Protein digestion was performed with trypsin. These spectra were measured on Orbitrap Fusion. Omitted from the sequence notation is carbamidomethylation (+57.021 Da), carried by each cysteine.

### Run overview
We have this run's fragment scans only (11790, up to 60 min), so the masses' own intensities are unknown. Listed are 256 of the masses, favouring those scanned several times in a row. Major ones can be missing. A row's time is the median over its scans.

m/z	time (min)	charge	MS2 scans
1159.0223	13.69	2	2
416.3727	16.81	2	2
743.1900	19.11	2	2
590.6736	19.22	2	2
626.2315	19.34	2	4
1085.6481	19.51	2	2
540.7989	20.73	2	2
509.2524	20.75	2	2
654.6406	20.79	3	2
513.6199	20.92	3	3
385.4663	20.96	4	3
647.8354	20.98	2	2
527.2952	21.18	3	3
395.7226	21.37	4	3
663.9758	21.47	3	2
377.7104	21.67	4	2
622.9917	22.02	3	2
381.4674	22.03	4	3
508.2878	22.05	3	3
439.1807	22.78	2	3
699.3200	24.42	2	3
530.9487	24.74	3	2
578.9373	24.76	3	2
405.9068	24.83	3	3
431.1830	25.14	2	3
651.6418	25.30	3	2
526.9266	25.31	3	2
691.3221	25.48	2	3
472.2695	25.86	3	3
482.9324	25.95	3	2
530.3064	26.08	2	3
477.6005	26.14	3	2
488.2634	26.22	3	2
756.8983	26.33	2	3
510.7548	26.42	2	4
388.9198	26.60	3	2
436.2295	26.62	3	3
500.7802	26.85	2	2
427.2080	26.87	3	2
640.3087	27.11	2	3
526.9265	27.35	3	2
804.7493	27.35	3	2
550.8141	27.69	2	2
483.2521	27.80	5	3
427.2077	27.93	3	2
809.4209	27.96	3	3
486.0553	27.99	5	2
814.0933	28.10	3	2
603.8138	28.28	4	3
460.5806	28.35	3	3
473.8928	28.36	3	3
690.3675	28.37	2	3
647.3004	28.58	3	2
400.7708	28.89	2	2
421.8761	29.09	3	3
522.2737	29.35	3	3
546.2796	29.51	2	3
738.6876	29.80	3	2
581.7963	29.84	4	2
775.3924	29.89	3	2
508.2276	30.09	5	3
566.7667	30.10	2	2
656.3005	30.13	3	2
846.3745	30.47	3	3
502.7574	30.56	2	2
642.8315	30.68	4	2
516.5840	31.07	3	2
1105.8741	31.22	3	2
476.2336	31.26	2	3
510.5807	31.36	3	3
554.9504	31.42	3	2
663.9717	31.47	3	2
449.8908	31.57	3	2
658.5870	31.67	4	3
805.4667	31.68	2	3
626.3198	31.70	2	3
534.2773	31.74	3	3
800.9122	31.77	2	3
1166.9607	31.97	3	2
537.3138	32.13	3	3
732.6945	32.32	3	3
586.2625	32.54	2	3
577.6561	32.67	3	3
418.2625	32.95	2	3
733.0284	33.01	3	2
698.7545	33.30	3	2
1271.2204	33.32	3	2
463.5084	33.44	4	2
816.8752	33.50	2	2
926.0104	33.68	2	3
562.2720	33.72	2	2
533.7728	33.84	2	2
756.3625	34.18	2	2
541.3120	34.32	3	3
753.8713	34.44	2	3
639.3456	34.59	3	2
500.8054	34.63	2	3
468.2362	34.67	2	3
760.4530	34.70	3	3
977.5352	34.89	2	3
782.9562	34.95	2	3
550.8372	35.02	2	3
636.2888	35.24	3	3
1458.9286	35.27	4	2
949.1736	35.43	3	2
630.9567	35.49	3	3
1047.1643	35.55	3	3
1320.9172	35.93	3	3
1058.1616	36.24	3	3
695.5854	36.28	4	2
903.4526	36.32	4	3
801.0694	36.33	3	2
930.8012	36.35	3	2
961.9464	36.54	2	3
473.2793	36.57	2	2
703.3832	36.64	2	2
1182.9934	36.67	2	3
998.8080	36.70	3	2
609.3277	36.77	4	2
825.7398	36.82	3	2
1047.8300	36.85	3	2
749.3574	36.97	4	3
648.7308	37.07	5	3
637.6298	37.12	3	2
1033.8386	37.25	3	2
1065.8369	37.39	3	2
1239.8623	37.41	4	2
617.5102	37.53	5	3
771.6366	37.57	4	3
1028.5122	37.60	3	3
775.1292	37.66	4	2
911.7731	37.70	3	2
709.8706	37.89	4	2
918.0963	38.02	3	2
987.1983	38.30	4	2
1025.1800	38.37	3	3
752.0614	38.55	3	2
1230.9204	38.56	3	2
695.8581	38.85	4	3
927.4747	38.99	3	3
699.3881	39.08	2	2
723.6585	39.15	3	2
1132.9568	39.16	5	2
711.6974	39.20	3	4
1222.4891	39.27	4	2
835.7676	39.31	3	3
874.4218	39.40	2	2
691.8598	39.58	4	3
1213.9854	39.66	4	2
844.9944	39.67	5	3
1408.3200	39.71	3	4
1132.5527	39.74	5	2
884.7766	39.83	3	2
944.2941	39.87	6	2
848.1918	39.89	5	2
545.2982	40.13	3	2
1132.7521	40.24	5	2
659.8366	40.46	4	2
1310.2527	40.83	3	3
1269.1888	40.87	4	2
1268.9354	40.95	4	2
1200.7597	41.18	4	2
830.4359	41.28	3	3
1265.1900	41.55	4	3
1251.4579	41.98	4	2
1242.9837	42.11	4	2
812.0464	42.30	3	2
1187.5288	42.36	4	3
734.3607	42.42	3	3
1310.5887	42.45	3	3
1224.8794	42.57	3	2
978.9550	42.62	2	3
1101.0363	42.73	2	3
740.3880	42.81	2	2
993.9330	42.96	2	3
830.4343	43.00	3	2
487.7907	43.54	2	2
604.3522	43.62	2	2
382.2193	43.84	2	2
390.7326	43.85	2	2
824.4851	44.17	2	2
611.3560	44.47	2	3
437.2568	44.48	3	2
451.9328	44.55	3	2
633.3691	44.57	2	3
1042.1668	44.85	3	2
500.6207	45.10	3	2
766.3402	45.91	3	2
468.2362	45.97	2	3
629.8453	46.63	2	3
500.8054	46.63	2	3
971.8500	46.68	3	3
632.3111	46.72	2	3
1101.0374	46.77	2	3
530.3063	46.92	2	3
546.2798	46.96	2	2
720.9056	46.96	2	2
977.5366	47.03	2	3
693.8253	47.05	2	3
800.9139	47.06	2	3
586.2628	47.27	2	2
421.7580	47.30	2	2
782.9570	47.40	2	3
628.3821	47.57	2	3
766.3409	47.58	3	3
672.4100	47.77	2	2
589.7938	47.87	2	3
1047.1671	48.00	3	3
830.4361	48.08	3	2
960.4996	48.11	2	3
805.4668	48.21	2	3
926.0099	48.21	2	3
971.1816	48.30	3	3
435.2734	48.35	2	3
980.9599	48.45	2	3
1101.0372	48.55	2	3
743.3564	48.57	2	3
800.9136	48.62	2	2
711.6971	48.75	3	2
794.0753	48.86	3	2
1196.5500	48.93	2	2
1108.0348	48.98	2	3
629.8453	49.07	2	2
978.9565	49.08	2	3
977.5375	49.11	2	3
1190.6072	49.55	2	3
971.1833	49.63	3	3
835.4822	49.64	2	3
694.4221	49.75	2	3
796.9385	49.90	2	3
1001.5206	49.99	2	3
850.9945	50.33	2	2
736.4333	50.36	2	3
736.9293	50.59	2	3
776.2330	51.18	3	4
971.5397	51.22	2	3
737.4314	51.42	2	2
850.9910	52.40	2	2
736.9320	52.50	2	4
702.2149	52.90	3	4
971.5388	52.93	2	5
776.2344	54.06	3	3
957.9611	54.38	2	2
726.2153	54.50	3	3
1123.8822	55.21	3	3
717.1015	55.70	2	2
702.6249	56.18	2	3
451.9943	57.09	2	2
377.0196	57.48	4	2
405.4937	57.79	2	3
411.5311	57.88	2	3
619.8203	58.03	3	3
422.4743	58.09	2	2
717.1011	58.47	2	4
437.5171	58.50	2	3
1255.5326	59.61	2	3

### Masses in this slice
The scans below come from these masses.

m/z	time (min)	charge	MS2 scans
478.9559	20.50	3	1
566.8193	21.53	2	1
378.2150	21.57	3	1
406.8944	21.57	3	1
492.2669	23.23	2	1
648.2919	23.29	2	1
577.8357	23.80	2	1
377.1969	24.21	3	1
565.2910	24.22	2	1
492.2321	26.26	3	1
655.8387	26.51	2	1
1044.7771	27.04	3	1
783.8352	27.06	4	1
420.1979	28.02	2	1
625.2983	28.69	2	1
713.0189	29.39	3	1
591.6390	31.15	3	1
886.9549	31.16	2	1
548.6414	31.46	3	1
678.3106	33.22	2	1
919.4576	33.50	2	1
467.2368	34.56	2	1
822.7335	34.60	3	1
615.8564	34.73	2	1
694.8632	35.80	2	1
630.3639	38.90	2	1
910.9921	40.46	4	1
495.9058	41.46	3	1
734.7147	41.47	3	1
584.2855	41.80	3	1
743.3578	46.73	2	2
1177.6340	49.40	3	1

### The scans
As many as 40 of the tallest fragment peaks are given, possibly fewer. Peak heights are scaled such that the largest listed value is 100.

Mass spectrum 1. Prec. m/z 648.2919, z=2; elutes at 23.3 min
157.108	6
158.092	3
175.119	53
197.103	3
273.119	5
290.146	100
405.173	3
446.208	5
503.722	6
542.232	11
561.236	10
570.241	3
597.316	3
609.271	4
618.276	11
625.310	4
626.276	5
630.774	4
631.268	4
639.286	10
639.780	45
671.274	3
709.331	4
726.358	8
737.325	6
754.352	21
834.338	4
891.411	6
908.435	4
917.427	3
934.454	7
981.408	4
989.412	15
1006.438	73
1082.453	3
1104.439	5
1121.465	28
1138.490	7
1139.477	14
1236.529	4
Peak identities:
ion	m/z
y1 +R	175.119
y2 +D	290.146
y3 +D	405.173
y4 +H	542.232
y5 +E	671.274
y6 +Y	834.338
y7 +F	981.408
y8 +T	1082.453
y9 +G	1139.477
y9(2+)	570.241
b5	625.310
b6 +E	754.352
b7 +H	891.411
b7(2+)	446.208
b8 +D	1006.438
b8(2+)	503.722
b9 +D	1121.465
b9(2+)	561.236
y1-18	157.108
y1-17	158.092
y2-17	273.119
b2-17	197.103
b6-17	737.325
b8-17	989.412
b9-17	1104.439
a5	597.316
a6	726.358
prec-18(2+)	639.286
prec-17(2+)	639.780
Top candidate: RGTFYEHDDR
Assignment confidence: confident, 99%

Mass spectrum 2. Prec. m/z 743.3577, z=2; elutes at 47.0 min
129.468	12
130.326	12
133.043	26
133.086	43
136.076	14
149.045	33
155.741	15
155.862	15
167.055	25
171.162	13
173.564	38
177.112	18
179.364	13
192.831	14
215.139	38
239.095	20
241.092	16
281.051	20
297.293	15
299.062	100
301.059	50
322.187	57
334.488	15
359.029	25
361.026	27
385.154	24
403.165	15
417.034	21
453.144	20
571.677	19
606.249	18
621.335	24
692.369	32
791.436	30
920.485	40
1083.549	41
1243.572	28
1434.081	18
Peak identities:
ion	m/z
y2 +FR	322.187
y5 +LAD	621.335
y6 +A	692.369
y7 +V	791.436
y8 +E	920.485
y9 +Y	1083.549
y10 +C	1243.572
b3 +EIC	403.165
b3-18	385.154
a2	215.139
int(CYE)	453.144
immonium C(cam)	133.043
immonium Y	136.076
Top candidate: EICYEVALADFR
Assignment confidence: confident, 99%

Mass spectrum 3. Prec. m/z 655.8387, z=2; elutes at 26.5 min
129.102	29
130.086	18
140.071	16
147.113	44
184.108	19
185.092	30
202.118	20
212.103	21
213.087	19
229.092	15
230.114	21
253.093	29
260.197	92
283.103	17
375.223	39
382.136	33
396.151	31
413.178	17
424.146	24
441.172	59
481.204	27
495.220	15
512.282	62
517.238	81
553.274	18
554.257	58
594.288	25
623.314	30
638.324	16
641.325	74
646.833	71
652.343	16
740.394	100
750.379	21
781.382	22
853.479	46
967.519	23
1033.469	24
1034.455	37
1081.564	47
Peak identities:
ion	m/z
y1 +K	147.113
y2 +L	260.197
y3 +D	375.223
y4 +H	512.282
y5 +E	641.325
y6 +V	740.394
y7 +L	853.479
y8 +N	967.519
y9 +N	1081.564
b2 +QT	230.114
y1-18	129.102
y1-17	130.086
y5-18	623.314
b2-18	212.103
b2-17	213.087
b4-17	441.172
b5-18	553.274
b5-17	554.257
b6-18	652.343
b7-18	781.382
b9-18	1033.469
b9-17	1034.455
b9-18(2+)	517.238
a2	202.118
prec-18(2+)	646.833
int(NN)	229.092
int(HD)	253.093
int(EHD)	382.136
int(VEHD)	481.204
int(EHDL)	495.220
Top candidate: QTNNLVEHDLK
Assignment confidence: confident, 99%

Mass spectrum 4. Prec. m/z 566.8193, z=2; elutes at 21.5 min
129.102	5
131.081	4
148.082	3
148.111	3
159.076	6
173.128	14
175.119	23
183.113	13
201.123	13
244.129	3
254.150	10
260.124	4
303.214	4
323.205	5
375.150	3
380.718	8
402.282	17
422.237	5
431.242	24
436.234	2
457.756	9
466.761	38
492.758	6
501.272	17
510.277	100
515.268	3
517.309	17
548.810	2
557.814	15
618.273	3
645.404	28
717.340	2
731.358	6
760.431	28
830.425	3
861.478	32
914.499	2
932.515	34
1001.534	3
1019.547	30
Peak identities:
ion	m/z
y1 +R	175.119
y2 +K	303.214
y3 +V	402.282
y4 +D	517.309
y5 +K	645.404
y5(2+)	323.205
y6 +D	760.431
y6(2+)	380.718
y7 +T	861.478
y7(2+)	431.242
y8 +A	932.515
y8(2+)	466.761
y9 +S	1019.547
y9(2+)	510.277
b2 +IS	201.123
b7	731.358
b8 +V	830.425
y7-18(2+)	422.237
y8-18	914.499
y8-18(2+)	457.756
y9-18	1001.534
y9-18(2+)	501.272
b2-18	183.113
b3-18	254.150
a2	173.128
prec-18(2+)	557.814
int(SA-28)	131.081
int(SA)	159.076
int(DK)	244.129
int(SAT)	260.124
int(SATD)	375.150
Top candidate: ISATDKDVKR
Assignment confidence: confident, 99%

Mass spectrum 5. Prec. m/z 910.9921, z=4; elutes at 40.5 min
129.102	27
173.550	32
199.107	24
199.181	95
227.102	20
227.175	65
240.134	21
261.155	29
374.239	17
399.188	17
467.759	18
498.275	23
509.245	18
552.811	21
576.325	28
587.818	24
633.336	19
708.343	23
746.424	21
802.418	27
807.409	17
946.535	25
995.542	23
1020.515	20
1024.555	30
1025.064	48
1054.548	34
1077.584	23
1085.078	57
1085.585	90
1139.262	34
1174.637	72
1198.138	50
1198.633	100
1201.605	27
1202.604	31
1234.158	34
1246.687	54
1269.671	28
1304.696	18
Peak identities:
ion	m/z
y2 +NK	261.155
y3 +L	374.239
y5 +QM	633.336
y6 +L	746.424
y8 +SL	946.535
y9 +M	1077.584
y10 +P	1174.637
y10(2+)	587.818
y19(2+)	1085.078
y21(2+) +PE	1198.138
y24(2+) +AAA	1304.696
b2 +LL	227.175
b10(2+)	467.759
b12(2+) +VA	552.811
b14 +AA	1246.687
b21(2+)	1024.555
b25(2+)	1234.158
y1-18	129.102
a2	199.181
int(PE-28)	199.107
int(PE)	227.102
int(AAP)	240.134
int(PPRPQ)	576.325
b21(2+)+i	1025.064
y19(2+)+i	1085.585
y21(2+)+i	1198.633
Top candidate: LLAQVSGGHAVAAAPEPPRPQPPPQPMSLLQMLNK
Assignment confidence: probable, 90%

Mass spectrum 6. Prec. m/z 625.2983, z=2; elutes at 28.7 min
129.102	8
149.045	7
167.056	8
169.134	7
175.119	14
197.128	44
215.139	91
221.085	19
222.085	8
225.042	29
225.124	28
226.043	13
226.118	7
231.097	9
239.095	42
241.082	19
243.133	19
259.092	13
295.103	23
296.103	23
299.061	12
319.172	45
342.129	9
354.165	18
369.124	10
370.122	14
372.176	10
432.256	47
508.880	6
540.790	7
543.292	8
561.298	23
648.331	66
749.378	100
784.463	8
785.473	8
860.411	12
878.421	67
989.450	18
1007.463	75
Peak identities:
ion	m/z
y1 +R	175.119
y3 +GS	319.172
y4 +L	432.256
y5 +E	561.298
y6 +S	648.331
y7 +T	749.378
y8 +E	878.421
y9 +E	1007.463
b2 +EL	243.133
b3 +E	372.176
y5-18	543.292
y8-18	860.411
y9-18	989.450
b2-18	225.124
b3-18	354.165
a2	215.139
int(ET)	231.097
int(EE-18)	241.082
int(EE)	259.092
Top candidate: ELEETSELGSR
Assignment confidence: confident, 99%

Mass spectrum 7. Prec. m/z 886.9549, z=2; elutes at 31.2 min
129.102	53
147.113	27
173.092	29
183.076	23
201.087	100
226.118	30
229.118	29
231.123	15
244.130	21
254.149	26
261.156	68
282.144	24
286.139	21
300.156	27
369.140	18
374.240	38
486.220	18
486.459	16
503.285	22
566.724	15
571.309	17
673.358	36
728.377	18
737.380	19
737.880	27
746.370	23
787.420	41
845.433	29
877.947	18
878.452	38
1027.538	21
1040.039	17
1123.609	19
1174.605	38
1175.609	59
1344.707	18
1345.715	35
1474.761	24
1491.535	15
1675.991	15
Peak identities:
ion	m/z
y1 +K	147.113
y2 +N	261.156
y3 +L	374.240
y4 +E	503.285
y6 +NE	746.370
y7 +V	845.433
y10 +SNK	1174.605
y12 +GL	1344.707
y13(2+) +E	737.380
b2 +EA	201.087
b3 +V	300.156
b5 +EG	486.220
b10	1027.538
y1-18	129.102
y2-17	244.130
y13-18(2+)	728.377
b2-18	183.076
b3-18	282.144
a2	173.092
prec-18(2+)	877.947
int(VE)	229.118
int(VEG)	286.139
y13(2+)+i	737.880
Top candidate: EAVEGLSNKVNEELNK
Assignment confidence: confident, 99%

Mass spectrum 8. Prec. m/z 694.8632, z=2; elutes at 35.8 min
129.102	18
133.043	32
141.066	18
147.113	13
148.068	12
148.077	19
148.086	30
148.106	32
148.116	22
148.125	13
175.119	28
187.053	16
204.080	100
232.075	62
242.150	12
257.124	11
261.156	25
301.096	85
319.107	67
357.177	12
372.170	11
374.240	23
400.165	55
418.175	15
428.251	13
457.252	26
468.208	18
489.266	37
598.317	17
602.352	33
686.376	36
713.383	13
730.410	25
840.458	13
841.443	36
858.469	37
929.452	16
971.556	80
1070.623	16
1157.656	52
Peak identities:
ion	m/z
y1 +K	147.113
y2 +N	261.156
y3 +L	374.240
y4 +D	489.266
y5 +L	602.352
y6 +Q	730.410
y7 +Q	858.469
y8 +I	971.556
y9 +V	1070.623
y10 +S	1157.656
b2 +CA	232.075
b3 +S	319.107
b4 +V	418.175
y1-18	129.102
y6-17	713.383
y7-18	840.458
y7-17	841.443
b3-18	301.096
b4-18	400.165
a1	133.043
a2	204.080
int(IQ)	242.150
int(QQ)	257.124
int(QLD)	357.177
int(SVIQ)	428.251
Top candidate: CASVIQQLDLNK
Assignment confidence: confident, 99%

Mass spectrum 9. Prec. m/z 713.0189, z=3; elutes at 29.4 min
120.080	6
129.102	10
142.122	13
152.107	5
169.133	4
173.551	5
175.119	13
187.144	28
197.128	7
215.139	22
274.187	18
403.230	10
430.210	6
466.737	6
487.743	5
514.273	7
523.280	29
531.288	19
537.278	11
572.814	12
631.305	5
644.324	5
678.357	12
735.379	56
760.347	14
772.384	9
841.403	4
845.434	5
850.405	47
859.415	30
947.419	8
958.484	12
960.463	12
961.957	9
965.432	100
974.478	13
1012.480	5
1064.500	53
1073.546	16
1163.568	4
Peak identities:
ion	m/z
y1 +R	175.119
y2 +V	274.187
y3 +E	403.230
y4 +Q	531.288
y5 +F	678.357
y6 +G	735.379
y7 +D	850.405
y8 +D	965.432
y9 +V	1064.500
y10 +V	1163.568
y17(2+)	961.957
y18(2+) +T	1012.480
b2 +LT	215.139
b8	845.434
b9 +E	974.478
b9(2+)	487.743
b10 +V	1073.546
b10(2+)	537.278
b12(2+) +VD	644.324
y8-18	947.419
b2-18	197.128
a2	187.144
immonium F	120.080
Top candidate: LTSGKKDDEVVDDGFQEVR
Assignment confidence: confident, 99%

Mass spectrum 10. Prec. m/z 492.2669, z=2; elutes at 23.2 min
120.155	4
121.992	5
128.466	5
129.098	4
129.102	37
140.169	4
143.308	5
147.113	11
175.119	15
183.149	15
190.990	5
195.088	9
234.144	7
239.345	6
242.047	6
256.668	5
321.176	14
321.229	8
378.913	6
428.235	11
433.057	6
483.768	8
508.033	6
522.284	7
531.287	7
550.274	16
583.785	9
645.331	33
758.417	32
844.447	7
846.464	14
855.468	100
Peak identities:
ion	m/z
y1 +K	147.113
y2 +S	234.144
y3 +S	321.176
y8	846.464
b2 +HG	195.088
b5 +LQN	550.274
y1-18	129.102
Top candidate: HGLQNISSK
Assignment confidence: probable, 95%

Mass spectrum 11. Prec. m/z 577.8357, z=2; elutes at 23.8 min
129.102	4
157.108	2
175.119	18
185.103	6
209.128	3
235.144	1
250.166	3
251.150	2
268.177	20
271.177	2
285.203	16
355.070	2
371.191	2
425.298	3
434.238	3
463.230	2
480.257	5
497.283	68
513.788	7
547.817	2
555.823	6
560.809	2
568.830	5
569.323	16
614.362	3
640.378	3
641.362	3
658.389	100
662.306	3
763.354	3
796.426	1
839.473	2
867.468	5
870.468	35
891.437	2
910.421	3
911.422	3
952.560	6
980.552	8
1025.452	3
Peak identities:
ion	m/z
y1 +R	175.119
y6	658.389
y8 +PD	870.468
y9(2+) +R	513.788
b2 +KR	285.203
b4 +PD	497.283
b7 +PTT	796.426
b8 +A	867.468
b8(2+)	434.238
b9 +I	980.552
y1-18	157.108
y2-17	271.177
y6-18	640.378
y6-17	641.362
b2-17	268.177
b4-17	480.257
a8	839.473
a9	952.560
prec-18(2+)	568.830
prec-17(2+)	569.323
int(PTTA)	371.191
Top candidate: KRPDPTTAIR
Assignment confidence: confident, 99%

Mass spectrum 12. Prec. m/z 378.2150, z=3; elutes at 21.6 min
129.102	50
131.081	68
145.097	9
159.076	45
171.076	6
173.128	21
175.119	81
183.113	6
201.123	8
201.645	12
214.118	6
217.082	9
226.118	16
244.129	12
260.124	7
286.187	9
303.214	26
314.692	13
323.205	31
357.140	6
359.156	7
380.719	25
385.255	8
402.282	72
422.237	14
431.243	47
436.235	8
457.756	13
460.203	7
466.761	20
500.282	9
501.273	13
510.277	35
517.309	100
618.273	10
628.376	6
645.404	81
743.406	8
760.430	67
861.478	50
Same neutral mass as scan 4, at another charge and at about the same time. The peaks in common include scan 4's y5, y5(2+), y6, y6(2+), y7, y7(2+), y8(2+) and y9(2+).
Peak identities:
ion	m/z
y1 +R	175.119
y2 +K	303.214
y3 +V	402.282
y3(2+)	201.645
y4 +D	517.309
y5 +K	645.404
y5(2+)	323.205
y6 +D	760.430
y6(2+)	380.719
y7 +T	861.478
y7(2+)	431.243
y8(2+) +A	466.761
y9(2+) +S	510.277
b2 +IS	201.123
y2-17	286.187
y3-17	385.255
y4-17	500.282
y5-17	628.376
y5-17(2+)	314.692
y6-17	743.406
y7-18(2+)	422.237
y8-18(2+)	457.756
y9-18(2+)	501.273
b2-18	183.113
a2	173.128
int(SA-28)	131.081
int(SA)	159.076
int(TD)	217.082
int(DK)	244.129
int(SAT)	260.124
int(DKD)	359.156
int(TDKD)	460.203
Top candidate: ISATDKDVKR
Assignment confidence: confident, 99%

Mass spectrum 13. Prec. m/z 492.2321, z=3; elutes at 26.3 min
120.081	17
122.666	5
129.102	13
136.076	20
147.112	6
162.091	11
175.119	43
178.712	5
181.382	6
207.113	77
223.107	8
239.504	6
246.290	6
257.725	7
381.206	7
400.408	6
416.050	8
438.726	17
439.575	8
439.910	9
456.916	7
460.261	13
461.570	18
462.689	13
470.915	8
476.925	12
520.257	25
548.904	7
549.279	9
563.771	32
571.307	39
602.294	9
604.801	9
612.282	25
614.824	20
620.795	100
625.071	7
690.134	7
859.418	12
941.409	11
Peak identities:
ion	m/z
y1 +R	175.119
y4 +PYN	549.279
y8(2+)	438.726
y9(2+) +Y	520.257
y10(2+) +S	563.771
y11(2+) +N	620.795
y8-17	859.418
y11-17(2+)	612.282
a2	207.113
immonium F	120.081
immonium Y	136.076
Top candidate: SFNSYGGGRPYNR
Assignment confidence: confident, 99%

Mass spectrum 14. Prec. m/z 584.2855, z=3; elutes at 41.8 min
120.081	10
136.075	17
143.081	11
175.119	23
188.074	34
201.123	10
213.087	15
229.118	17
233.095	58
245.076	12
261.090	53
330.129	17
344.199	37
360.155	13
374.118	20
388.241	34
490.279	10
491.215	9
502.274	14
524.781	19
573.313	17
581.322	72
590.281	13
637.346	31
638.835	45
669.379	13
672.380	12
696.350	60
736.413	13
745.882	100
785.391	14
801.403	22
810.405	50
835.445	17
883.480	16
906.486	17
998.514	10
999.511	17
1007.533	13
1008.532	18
Peak identities:
ion	m/z
y1 +R	175.119
y3 +GR	388.241
y6(2+) +LAD	344.199
y9(2+) +FVD	524.781
y10(2+) +L	581.322
y11(2+) +D	638.835
y12(2+) +D	696.350
y13(2+) +V	745.882
y14(2+) +E	810.405
b2 +ME	261.090
b3 +V	360.155
y6-18	669.379
y7-17	785.391
y8-18	883.480
y14-18(2+)	801.403
a2	233.095
int(EV-28)	201.123
int(EV)	229.118
int(VDD)	330.129
int(DDLF)	491.215
immonium F	120.081
Top candidate: MEVDDLFVDLADGRR
Assignment confidence: confident, 99%

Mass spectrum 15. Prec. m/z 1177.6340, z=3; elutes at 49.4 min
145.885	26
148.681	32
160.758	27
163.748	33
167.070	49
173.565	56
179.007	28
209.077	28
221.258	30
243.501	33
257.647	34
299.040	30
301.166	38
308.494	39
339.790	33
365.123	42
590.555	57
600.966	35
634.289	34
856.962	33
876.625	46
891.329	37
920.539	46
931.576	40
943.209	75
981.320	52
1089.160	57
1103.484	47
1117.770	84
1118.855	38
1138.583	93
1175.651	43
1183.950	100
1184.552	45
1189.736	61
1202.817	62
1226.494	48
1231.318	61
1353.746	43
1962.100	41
Peak identities: none made
Top candidate: unknown

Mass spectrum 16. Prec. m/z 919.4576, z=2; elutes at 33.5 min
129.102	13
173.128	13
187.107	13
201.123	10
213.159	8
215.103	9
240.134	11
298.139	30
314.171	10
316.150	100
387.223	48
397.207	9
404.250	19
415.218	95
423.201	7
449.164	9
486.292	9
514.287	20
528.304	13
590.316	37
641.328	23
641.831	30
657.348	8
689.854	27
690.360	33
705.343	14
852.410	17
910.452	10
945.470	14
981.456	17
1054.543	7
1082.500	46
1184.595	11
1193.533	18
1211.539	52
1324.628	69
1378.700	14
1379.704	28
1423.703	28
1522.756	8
Peak identities:
ion	m/z
y3 +KEK	404.250
y5 +GE	590.316
y6 +D	705.343
y7 +F	852.410
y8 +E	981.456
y9 +T	1082.500
y10 +E	1211.539
y11 +L	1324.628
y12 +V	1423.703
y13 +V	1522.756
b2 +VT	201.123
b3 +D	316.150
b4 +V	415.218
b5 +V	514.287
y1-18	129.102
y3-17	387.223
y10-18	1193.533
b3-18	298.139
b4-18	397.207
a2	173.128
a5	486.292
prec-18(2+)	910.452
int(DV-28)	187.107
int(VL)	213.159
int(DV)	215.103
int(DVV)	314.171
int(EFDG)	449.164
Top candidate: VTDVVLETEFDGEKEK
Assignment confidence: confident, 99%

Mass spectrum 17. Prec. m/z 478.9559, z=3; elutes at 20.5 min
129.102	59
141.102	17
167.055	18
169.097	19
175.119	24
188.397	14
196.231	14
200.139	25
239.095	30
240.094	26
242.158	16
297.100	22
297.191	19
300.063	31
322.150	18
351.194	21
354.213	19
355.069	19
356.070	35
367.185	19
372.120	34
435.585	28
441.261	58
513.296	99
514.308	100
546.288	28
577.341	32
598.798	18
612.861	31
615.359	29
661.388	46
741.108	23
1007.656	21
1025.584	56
Peak identities:
ion	m/z
y1 +R	175.119
y4 +PNK	514.308
y5 +T	615.359
y9	1025.584
y9(2+)	513.296
y10(2+) +K	577.341
y11(2+) +A	612.861
y12(2+) +P	661.388
y12(3+)	441.261
int(PAK)	297.191
Top candidate: IPAKPANKTPNKR
Assignment confidence: confident, 99%

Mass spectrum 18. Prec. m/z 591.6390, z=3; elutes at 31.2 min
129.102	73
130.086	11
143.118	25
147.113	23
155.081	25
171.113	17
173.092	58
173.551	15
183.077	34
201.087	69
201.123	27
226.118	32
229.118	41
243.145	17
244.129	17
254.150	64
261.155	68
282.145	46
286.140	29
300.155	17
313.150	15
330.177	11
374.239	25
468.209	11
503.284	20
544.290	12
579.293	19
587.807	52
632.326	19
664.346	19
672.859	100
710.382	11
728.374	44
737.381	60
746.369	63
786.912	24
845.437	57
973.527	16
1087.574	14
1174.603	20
Same neutral mass as scan 7, in a different charge state and at about the same time. Recurring here: scan 7's y1, y2, y3, y4, y6, y7, y10 and y13(2+).
Peak identities:
ion	m/z
y1 +K	147.113
y2 +N	261.155
y3 +L	374.239
y4 +E	503.284
y5 +E	632.326
y6 +N	746.369
y7 +V	845.437
y8 +K	973.527
y9 +N	1087.574
y9(2+)	544.290
y10 +S	1174.603
y10(2+)	587.807
y12(2+) +GL	672.859
y13(2+) +E	737.381
y14(2+) +V	786.912
b2 +EA	201.087
b3 +V	300.155
y1-18	129.102
y1-17	130.086
y2-18	243.145
y2-17	244.129
y10-17(2+)	579.293
y12-17(2+)	664.346
y13-18(2+)	728.374
b2-18	183.077
b3-18	282.145
b5-18	468.209
a2	173.092
int(AV-28)	143.118
int(AV)	171.113
int(LS)	201.123
int(VE)	229.118
int(VEG)	286.140
int(SNK)	330.177
Top candidate: EAVEGLSNKVNEELNK
Assignment confidence: confident, 99%

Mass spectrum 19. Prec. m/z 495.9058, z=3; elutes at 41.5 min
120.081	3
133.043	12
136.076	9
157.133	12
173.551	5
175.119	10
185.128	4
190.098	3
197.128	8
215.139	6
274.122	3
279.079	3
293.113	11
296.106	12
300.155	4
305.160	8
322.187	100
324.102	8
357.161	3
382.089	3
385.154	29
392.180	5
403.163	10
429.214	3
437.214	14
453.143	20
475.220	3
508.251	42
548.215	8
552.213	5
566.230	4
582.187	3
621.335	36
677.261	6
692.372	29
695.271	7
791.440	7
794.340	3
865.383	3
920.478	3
The same neutral mass as scan 2, at another charge, but 6 min earlier. Recurring here: scan 2's b3, y2, y5, y6, y7 and y8.
Peak identities:
ion	m/z
y1 +R	175.119
y2 +F	322.187
y3 +D	437.214
y4 +A	508.251
y5 +L	621.335
y6 +A	692.372
y7 +V	791.440
y8 +E	920.478
b3 +EIC	403.163
b4 +Y	566.230
b5 +E	695.271
b6 +V	794.340
b7 +A	865.383
y2-17	305.160
b3-18	385.154
b4-18	548.215
b5-18	677.261
a2	215.139
int(AL-28)	157.133
int(AL)	185.128
int(IC)	274.122
int(YE)	293.113
int(CY-28)	296.106
int(EVA)	300.155
int(CY)	324.102
int(YEV)	392.180
int(CYE)	453.143
int(CYEV)	552.213
immonium F	120.081
immonium C(cam)	133.043
immonium Y	136.076
Top candidate: EICYEVALADFR
Assignment confidence: confident, 99%

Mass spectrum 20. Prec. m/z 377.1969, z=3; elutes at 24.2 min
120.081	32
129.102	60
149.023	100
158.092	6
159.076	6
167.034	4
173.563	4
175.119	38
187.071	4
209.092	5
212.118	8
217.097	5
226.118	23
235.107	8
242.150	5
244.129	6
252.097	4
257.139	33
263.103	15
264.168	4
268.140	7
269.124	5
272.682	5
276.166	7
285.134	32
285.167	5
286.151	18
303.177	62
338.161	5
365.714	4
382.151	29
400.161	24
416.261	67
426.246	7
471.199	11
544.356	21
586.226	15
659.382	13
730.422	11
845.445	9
Peak identities:
ion	m/z
y1 +R	175.119
y2 +Q	303.177
y3 +I	416.261
y4 +K	544.356
y4(2+)	272.682
y5 +D	659.382
y6 +A	730.422
y6(2+)	365.714
y7 +D	845.445
b2 +HF	285.134
b3 +D	400.161
b4 +A	471.199
b5 +D	586.226
y1-17	158.092
y2-18	285.167
y2-17	286.151
y4-17(2+)	264.168
b3-18	382.151
a2	257.139
int(DA-28)	159.076
int(DA)	187.071
int(FD-28)	235.107
int(IQ)	242.150
int(DK)	244.129
int(FD)	263.103
immonium F	120.081
Top candidate: HFDADKIQR
Assignment confidence: confident, 99%

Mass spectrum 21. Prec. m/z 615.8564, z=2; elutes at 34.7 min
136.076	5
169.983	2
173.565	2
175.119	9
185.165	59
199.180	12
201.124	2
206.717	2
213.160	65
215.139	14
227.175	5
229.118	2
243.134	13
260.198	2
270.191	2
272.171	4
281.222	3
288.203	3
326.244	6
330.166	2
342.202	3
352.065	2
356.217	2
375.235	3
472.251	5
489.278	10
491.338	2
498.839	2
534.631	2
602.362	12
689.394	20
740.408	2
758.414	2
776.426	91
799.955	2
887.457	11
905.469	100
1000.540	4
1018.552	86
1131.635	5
Peak identities:
ion	m/z
y1 +R	175.119
y2 +I	288.203
y3 +S	375.235
y4 +N	489.278
y5 +I	602.362
y6 +S	689.394
y7 +S	776.426
y8 +E	905.469
y9 +I	1018.552
y10 +L	1131.635
b2 +VL	213.160
b3 +I	326.244
y2-18	270.191
y4-17	472.251
y7-18	758.414
y8-18	887.457
y9-18	1000.540
a2	185.165
int(LI-28)	199.180
int(SI)	201.124
int(IE-28)	215.139
int(LI)	227.175
int(IE)	243.134
int(IES)	330.166
int(LIE)	356.217
Top candidate: VLIESSINSIR
Assignment confidence: confident, 99%

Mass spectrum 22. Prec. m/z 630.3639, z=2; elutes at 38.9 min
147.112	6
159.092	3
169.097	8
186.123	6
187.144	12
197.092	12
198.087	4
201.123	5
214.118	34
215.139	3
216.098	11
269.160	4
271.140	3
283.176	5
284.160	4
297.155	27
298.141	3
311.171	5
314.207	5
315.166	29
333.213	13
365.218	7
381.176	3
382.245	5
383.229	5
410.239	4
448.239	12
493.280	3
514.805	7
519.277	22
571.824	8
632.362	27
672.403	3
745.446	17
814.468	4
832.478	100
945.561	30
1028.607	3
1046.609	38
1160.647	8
Peak identities:
ion	m/z
y1 +K	147.112
y3 +SV	333.213
y4 +D	448.239
y5 +A	519.277
y6 +L	632.362
y7 +L	745.446
y8 +S	832.478
y9 +I	945.561
y10 +T	1046.609
y11 +N	1160.647
b2 +VN	214.118
b3 +T	315.166
y8-18	814.468
y10-18	1028.607
y10-18(2+)	514.805
y11-18(2+)	571.824
b2-17	197.092
b3-18	297.155
b3-17	298.141
b4-18	410.239
a2	186.123
int(TI-28)	187.144
int(NT-18)	198.087
int(IS)	201.123
int(TI)	215.139
int(NT)	216.098
int(ISL)	314.207
Top candidate: VNTISLLADSVK
Assignment confidence: confident, 99%

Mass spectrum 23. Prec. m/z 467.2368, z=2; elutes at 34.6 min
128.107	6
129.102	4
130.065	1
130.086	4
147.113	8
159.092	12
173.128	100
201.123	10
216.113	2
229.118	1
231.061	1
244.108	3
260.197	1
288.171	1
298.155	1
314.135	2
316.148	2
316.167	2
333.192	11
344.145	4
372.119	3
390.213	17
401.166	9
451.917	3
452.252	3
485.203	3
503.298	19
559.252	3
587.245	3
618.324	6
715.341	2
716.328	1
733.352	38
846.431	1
Peak identities:
ion	m/z
y1 +K	147.113
y2 +W	333.192
y3 +G	390.213
y4 +I	503.298
y5 +D	618.324
y6 +D	733.352
y7 +I	846.431
b2 +SI	201.123
b3 +D	316.148
y1-18	129.102
y1-17	130.086
y2-17	316.167
y6-18	715.341
y6-17	716.328
a2	173.128
int(GW-28)	216.113
int(ID)	229.118
int(DD)	231.061
int(GW)	244.108
int(IDD)	344.145
int(DDIG)	401.166
immonium W	159.092
Top candidate: SIDDIGWK
Assignment confidence: confident, 99%

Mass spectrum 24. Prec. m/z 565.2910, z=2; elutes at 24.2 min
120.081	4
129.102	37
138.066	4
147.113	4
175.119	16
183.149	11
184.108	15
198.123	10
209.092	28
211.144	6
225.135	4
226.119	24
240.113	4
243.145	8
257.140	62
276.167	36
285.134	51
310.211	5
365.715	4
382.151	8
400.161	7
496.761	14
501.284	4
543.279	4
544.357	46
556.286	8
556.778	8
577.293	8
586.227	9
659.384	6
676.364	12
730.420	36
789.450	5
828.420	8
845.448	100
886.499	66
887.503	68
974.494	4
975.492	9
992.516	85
Same neutral mass as scan 20, in a different charge state and at about the same time. Recurring here: scan 20's b3, b5, y1, y4, y5, y6, y6(2+) and y7.
Peak identities:
ion	m/z
y1 +R	175.119
y4 +KIQ	544.357
y5 +D	659.384
y6 +A	730.420
y6(2+)	365.715
y7 +D	845.448
y8 +F	992.516
y8(2+)	496.761
b2 +HF	285.134
b3 +D	400.161
b5 +AD	586.227
y7-17	828.420
y8-17	975.492
b3-18	382.151
a2	257.140
prec-18(2+)	556.286
prec-17(2+)	556.778
immonium F	120.081
Top candidate: HFDADKIQR
Assignment confidence: confident, 99%

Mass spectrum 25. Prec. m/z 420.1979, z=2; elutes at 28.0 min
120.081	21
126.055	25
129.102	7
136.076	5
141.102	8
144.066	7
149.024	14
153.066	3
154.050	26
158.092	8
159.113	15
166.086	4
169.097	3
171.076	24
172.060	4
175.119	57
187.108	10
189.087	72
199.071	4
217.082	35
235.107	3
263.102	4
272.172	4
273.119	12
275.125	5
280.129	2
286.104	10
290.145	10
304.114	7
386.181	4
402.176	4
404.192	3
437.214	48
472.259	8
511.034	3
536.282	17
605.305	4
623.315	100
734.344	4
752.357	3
Peak identities:
ion	m/z
y1 +R	175.119
y2 +D	290.145
y3 +F	437.214
y4 +V	536.282
y5 +S	623.315
y6 +E	752.357
b2 +SE	217.082
b3 +S	304.114
y1-17	158.092
y2-17	273.119
y5-18	605.305
y6-18	734.344
b2-18	199.071
b3-18	286.104
a2	189.087
int(SV-28)	159.113
int(SV-18)	169.097
int(SV)	187.108
int(FD-28)	235.107
int(FD)	263.102
immonium F	120.081
Top candidate: SESVFDR
Assignment confidence: confident, 99%

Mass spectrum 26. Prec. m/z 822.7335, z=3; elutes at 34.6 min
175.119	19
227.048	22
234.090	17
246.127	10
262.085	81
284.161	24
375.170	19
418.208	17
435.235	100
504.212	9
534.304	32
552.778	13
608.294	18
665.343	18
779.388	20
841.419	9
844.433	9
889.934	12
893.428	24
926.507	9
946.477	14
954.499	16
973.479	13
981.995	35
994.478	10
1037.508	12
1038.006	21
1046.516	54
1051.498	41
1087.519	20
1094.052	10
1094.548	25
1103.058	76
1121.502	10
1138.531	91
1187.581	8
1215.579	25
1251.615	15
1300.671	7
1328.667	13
Peak identities:
ion	m/z
y1 +R	175.119
y3 +PY	435.235
y4 +V	534.304
y5 +M	665.343
y6 +N	779.388
y7 +N	893.428
y8 +T	994.478
y9 +G	1051.498
y10 +S	1138.531
y11 +I	1251.615
y15(2+)	889.934
y16(2+) +L	946.477
y17(2+) +A	981.995
y18(2+) +E	1046.516
y19(2+) +L	1103.058
b2 +TC	262.085
b3 +L	375.170
b4 +E	504.212
b7 +ALR	844.433
b8 +E	973.479
b9 +N	1087.519
b10 +Q	1215.579
b10(2+)	608.294
b11 +I	1328.667
y3-17	418.208
y10-17	1121.502
y18-18(2+)	1037.508
y18-17(2+)	1038.006
y19-18(2+)	1094.052
y19-17(2+)	1094.548
a2	234.090
a10	1187.581
a11	1300.671
Top candidate: TCLEALRENQISGTNNMVPYR
Assignment confidence: confident, 99%

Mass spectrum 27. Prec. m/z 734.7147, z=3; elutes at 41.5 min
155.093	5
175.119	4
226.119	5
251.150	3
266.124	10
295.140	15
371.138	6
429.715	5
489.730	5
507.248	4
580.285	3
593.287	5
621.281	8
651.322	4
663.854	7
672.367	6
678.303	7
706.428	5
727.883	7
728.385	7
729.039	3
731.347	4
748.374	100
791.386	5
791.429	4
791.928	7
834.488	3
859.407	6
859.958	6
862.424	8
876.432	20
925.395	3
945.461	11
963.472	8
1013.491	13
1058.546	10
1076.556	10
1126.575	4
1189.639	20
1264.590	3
Peak identities:
ion	m/z
y1 +R	175.119
y4 +YNQ	580.285
y5 +A	651.322
y6 +P	748.374
y7 +Q	876.432
y8 +H	1013.491
y8(2+)	507.248
y9 +L	1126.575
y14(2+)	791.429
y15(2+) +H	859.958
b4	371.138
b6 +LH	621.281
b7 +G	678.303
b8 +L	791.386
b9 +A	862.424
b10 +T	963.472
b11 +L	1076.556
b12 +L	1189.639
b13(2+) +H	663.854
b14(2+) +Q	727.883
y6-17	731.347
y7-17	859.407
b10-18	945.461
b11-18	1058.546
a6	593.287
prec-17(3+)	729.039
int(QP)	226.119
int(LH)	251.150
int(HQ)	266.124
b14(2+)+i	728.385
Top candidate: [-17.0265]-QGAMLHGLATLLHQPAYNQR
Assignment confidence: confident, 99%

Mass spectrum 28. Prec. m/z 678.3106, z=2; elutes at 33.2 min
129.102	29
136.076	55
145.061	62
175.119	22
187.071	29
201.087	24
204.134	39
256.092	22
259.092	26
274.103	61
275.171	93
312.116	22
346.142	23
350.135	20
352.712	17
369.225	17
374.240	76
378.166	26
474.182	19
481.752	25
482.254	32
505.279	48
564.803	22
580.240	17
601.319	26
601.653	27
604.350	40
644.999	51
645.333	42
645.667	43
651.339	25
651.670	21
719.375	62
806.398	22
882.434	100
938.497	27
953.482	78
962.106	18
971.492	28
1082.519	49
Peak identities:
ion	m/z
y2 +GK	204.134
y3 +A	275.171
y4 +V	374.240
y5 +M	505.279
y6 +V	604.350
y7 +D	719.375
y8 +Y	882.434
y9 +A	953.482
y10 +E	1082.519
b2 +SG	145.061
b3 +E	274.103
b5 +EA	474.182
y1-18	129.102
b3-18	256.092
int(GE)	187.071
int(EA)	201.087
int(EE)	259.092
int(DVM)	346.142
int(AYD)	350.135
int(YDV)	378.166
immonium Y	136.076
Top candidate: SGEEAYDVMVAGK
Assignment confidence: confident, 99%

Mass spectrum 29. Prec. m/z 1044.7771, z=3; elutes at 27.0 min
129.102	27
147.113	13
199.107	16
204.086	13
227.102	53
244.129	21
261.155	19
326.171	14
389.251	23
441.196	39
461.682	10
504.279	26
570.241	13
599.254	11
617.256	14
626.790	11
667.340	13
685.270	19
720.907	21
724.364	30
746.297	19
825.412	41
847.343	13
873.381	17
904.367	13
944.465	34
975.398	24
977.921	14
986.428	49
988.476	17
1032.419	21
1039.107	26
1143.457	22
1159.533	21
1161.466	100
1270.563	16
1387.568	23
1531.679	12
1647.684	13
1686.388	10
Peak identities:
ion	m/z
y1 +K	147.113
y2 +N	261.155
y3 +K	389.251
y4 +D	504.279
y5 +Y	667.340
y6 +G	724.364
y7 +T	825.412
y8 +Y	988.476
y10 +NG	1159.533
y13 +EDQ	1531.679
y15(2+) +VD	873.381
y17(2+) +PE	986.428
b2 +KD	244.129
b6	617.256
b7 +E	746.297
b8 +T	847.343
b9 +G	904.367
b10 +A	975.398
b11 +G	1032.419
b12 +E	1161.466
b14 +PE	1387.568
y1-18	129.102
y11-17	1270.563
y17-17(2+)	977.921
b2-17	227.102
b12-18	1143.457
b14-18(2+)	685.270
prec-17(3+)	1039.107
int(PEV)	326.171
int(PEVD)	441.196
int(PEVDE)	570.241
Top candidate: KDDSGNETGAGEPEVDEDQNGYTGYDKNK
Assignment confidence: confident, 99%

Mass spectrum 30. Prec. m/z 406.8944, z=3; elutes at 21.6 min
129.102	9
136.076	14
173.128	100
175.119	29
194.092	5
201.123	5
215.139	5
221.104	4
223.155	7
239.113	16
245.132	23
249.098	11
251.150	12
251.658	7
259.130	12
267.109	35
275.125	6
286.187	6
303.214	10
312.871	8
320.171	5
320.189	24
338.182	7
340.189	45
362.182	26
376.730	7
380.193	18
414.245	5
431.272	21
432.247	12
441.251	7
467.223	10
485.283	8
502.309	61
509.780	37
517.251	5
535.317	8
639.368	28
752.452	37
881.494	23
Peak identities:
ion	m/z
y1 +R	175.119
y2 +K	303.214
y3 +Q	431.272
y4 +A	502.309
y4(2+)	251.658
y5 +H	639.368
y5(2+)	320.189
y6 +L	752.452
y6(2+)	376.730
y7 +E	881.494
y7(2+)	441.251
y8(2+) +H	509.780
y8(3+)	340.189
b2 +SL	201.123
b3 +H	338.182
b4 +E	467.223
y2-17	286.187
y3-17	414.245
y4-17	485.283
y7-18(2+)	432.247
b3-18	320.171
a2	173.128
int(LH-28)	223.155
int(HE-28)	239.113
int(HE-18)	249.098
int(LH)	251.150
int(HE)	267.109
int(LHE-18)	362.182
int(LHE)	380.193
int(HELH)	517.251
Top candidate: SLHELHAQKR
Assignment confidence: confident, 99%

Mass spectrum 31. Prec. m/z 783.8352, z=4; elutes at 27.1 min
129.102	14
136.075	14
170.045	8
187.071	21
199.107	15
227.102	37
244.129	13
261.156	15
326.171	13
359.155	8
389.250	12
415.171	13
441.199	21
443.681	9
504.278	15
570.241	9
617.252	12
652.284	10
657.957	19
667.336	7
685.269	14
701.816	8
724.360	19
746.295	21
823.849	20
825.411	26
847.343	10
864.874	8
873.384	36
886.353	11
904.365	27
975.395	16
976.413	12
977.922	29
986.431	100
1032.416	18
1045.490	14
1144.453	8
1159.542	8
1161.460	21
Same neutral mass as scan 29, at another charge and at about the same time. The peaks in common include scan 29's y3, y4, y5, y6, y7, y10, y15(2+) and y17(2+).
Peak identities:
ion	m/z
y2 +NK	261.156
y3 +K	389.250
y4 +D	504.278
y5 +Y	667.336
y6 +G	724.360
y7 +T	825.411
y9 +GY	1045.490
y10 +N	1159.542
y12(2+) +DQ	701.816
y14(2+) +DE	823.849
y15(2+) +V	873.384
y17(2+) +PE	986.431
y17(3+)	657.957
b2 +KD	244.129
b3 +D	359.155
b6 +SGN	617.252
b7 +E	746.295
b8 +T	847.343
b9 +G	904.365
b10 +A	975.395
b11 +G	1032.416
b12 +E	1161.460
y1-18	129.102
y15-17(2+)	864.874
y17-17(2+)	977.922
b2-17	227.102
b8-18(2+)	415.171
b9-18	886.353
b9-18(2+)	443.681
int(GE)	187.071
int(PEV)	326.171
int(PEVD)	441.199
int(PEVDE)	570.241
int(PEVDED)	685.269
immonium Y	136.075
Top candidate: KDDSGNETGAGEPEVDEDQNGYTGYDKNK
Assignment confidence: confident, 99%

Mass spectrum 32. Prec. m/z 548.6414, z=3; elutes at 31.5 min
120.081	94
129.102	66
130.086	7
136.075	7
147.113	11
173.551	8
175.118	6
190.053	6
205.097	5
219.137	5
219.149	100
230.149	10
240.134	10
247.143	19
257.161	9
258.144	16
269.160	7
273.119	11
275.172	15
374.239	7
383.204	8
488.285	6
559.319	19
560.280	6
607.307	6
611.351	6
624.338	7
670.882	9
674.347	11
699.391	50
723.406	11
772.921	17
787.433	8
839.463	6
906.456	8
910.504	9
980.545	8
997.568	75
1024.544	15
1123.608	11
Peak identities:
ion	m/z
y1 +K	147.113
y2 +Q	275.172
y3 +V	374.239
y4 +N	488.285
y5 +A	559.319
y6 +D	674.347
y7 +L	787.433
y9 +PL	997.568
y13(2+)	670.882
y14(2+) +G	699.391
y15(2+) +F	772.921
b2 +VF	247.143
y1-18	129.102
y1-17	130.086
y2-18	257.161
y2-17	258.144
y9-17	980.545
a2	219.149
int(FG)	205.097
int(TK)	230.149
int(GGGT)	273.119
int(PLLDAN)	624.338
immonium F	120.081
Top candidate: VFGGGTKPLLDANVQK
Assignment confidence: confident, 99%

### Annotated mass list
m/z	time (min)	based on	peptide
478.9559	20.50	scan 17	IPAKPANKTPNKR
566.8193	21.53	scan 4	ISATDKDVKR
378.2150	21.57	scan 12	ISATDKDVKR
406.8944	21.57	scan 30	SLHELHAQKR
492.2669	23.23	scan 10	HGLQNISSK
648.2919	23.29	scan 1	RGTFYEHDDR
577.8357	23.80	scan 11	KRPDPTTAIR
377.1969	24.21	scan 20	HFDADKIQR
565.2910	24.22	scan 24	HFDADKIQR
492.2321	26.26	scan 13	SFNSYGGGRPYNR
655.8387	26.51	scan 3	QTNNLVEHDLK
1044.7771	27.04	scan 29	KDDSGNETGAGEPEVDEDQNGYTGYDKNK
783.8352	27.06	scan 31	KDDSGNETGAGEPEVDEDQNGYTGYDKNK
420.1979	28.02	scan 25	SESVFDR
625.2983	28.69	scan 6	ELEETSELGSR
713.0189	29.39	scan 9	LTSGKKDDEVVDDGFQEVR
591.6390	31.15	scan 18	EAVEGLSNKVNEELNK
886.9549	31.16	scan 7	EAVEGLSNKVNEELNK
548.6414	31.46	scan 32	VFGGGTKPLLDANVQK
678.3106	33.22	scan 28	SGEEAYDVMVAGK
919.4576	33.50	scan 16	VTDVVLETEFDGEKEK
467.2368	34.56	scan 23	SIDDIGWK
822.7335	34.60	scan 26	TCLEALRENQISGTNNMVPYR
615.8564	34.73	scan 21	VLIESSINSIR
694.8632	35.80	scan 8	CASVIQQLDLNK
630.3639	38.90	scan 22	VNTISLLADSVK
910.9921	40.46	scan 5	LLAQVSGGHAVAAAPEPPRPQPPPQPMSLLQMLNK
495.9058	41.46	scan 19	EICYEVALADFR
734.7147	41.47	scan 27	[-17.0265]-QGAMLHGLATLLHQPAYNQR
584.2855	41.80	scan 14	MEVDDLFVDLADGRR
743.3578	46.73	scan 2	EICYEVALADFR
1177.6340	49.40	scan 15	unknown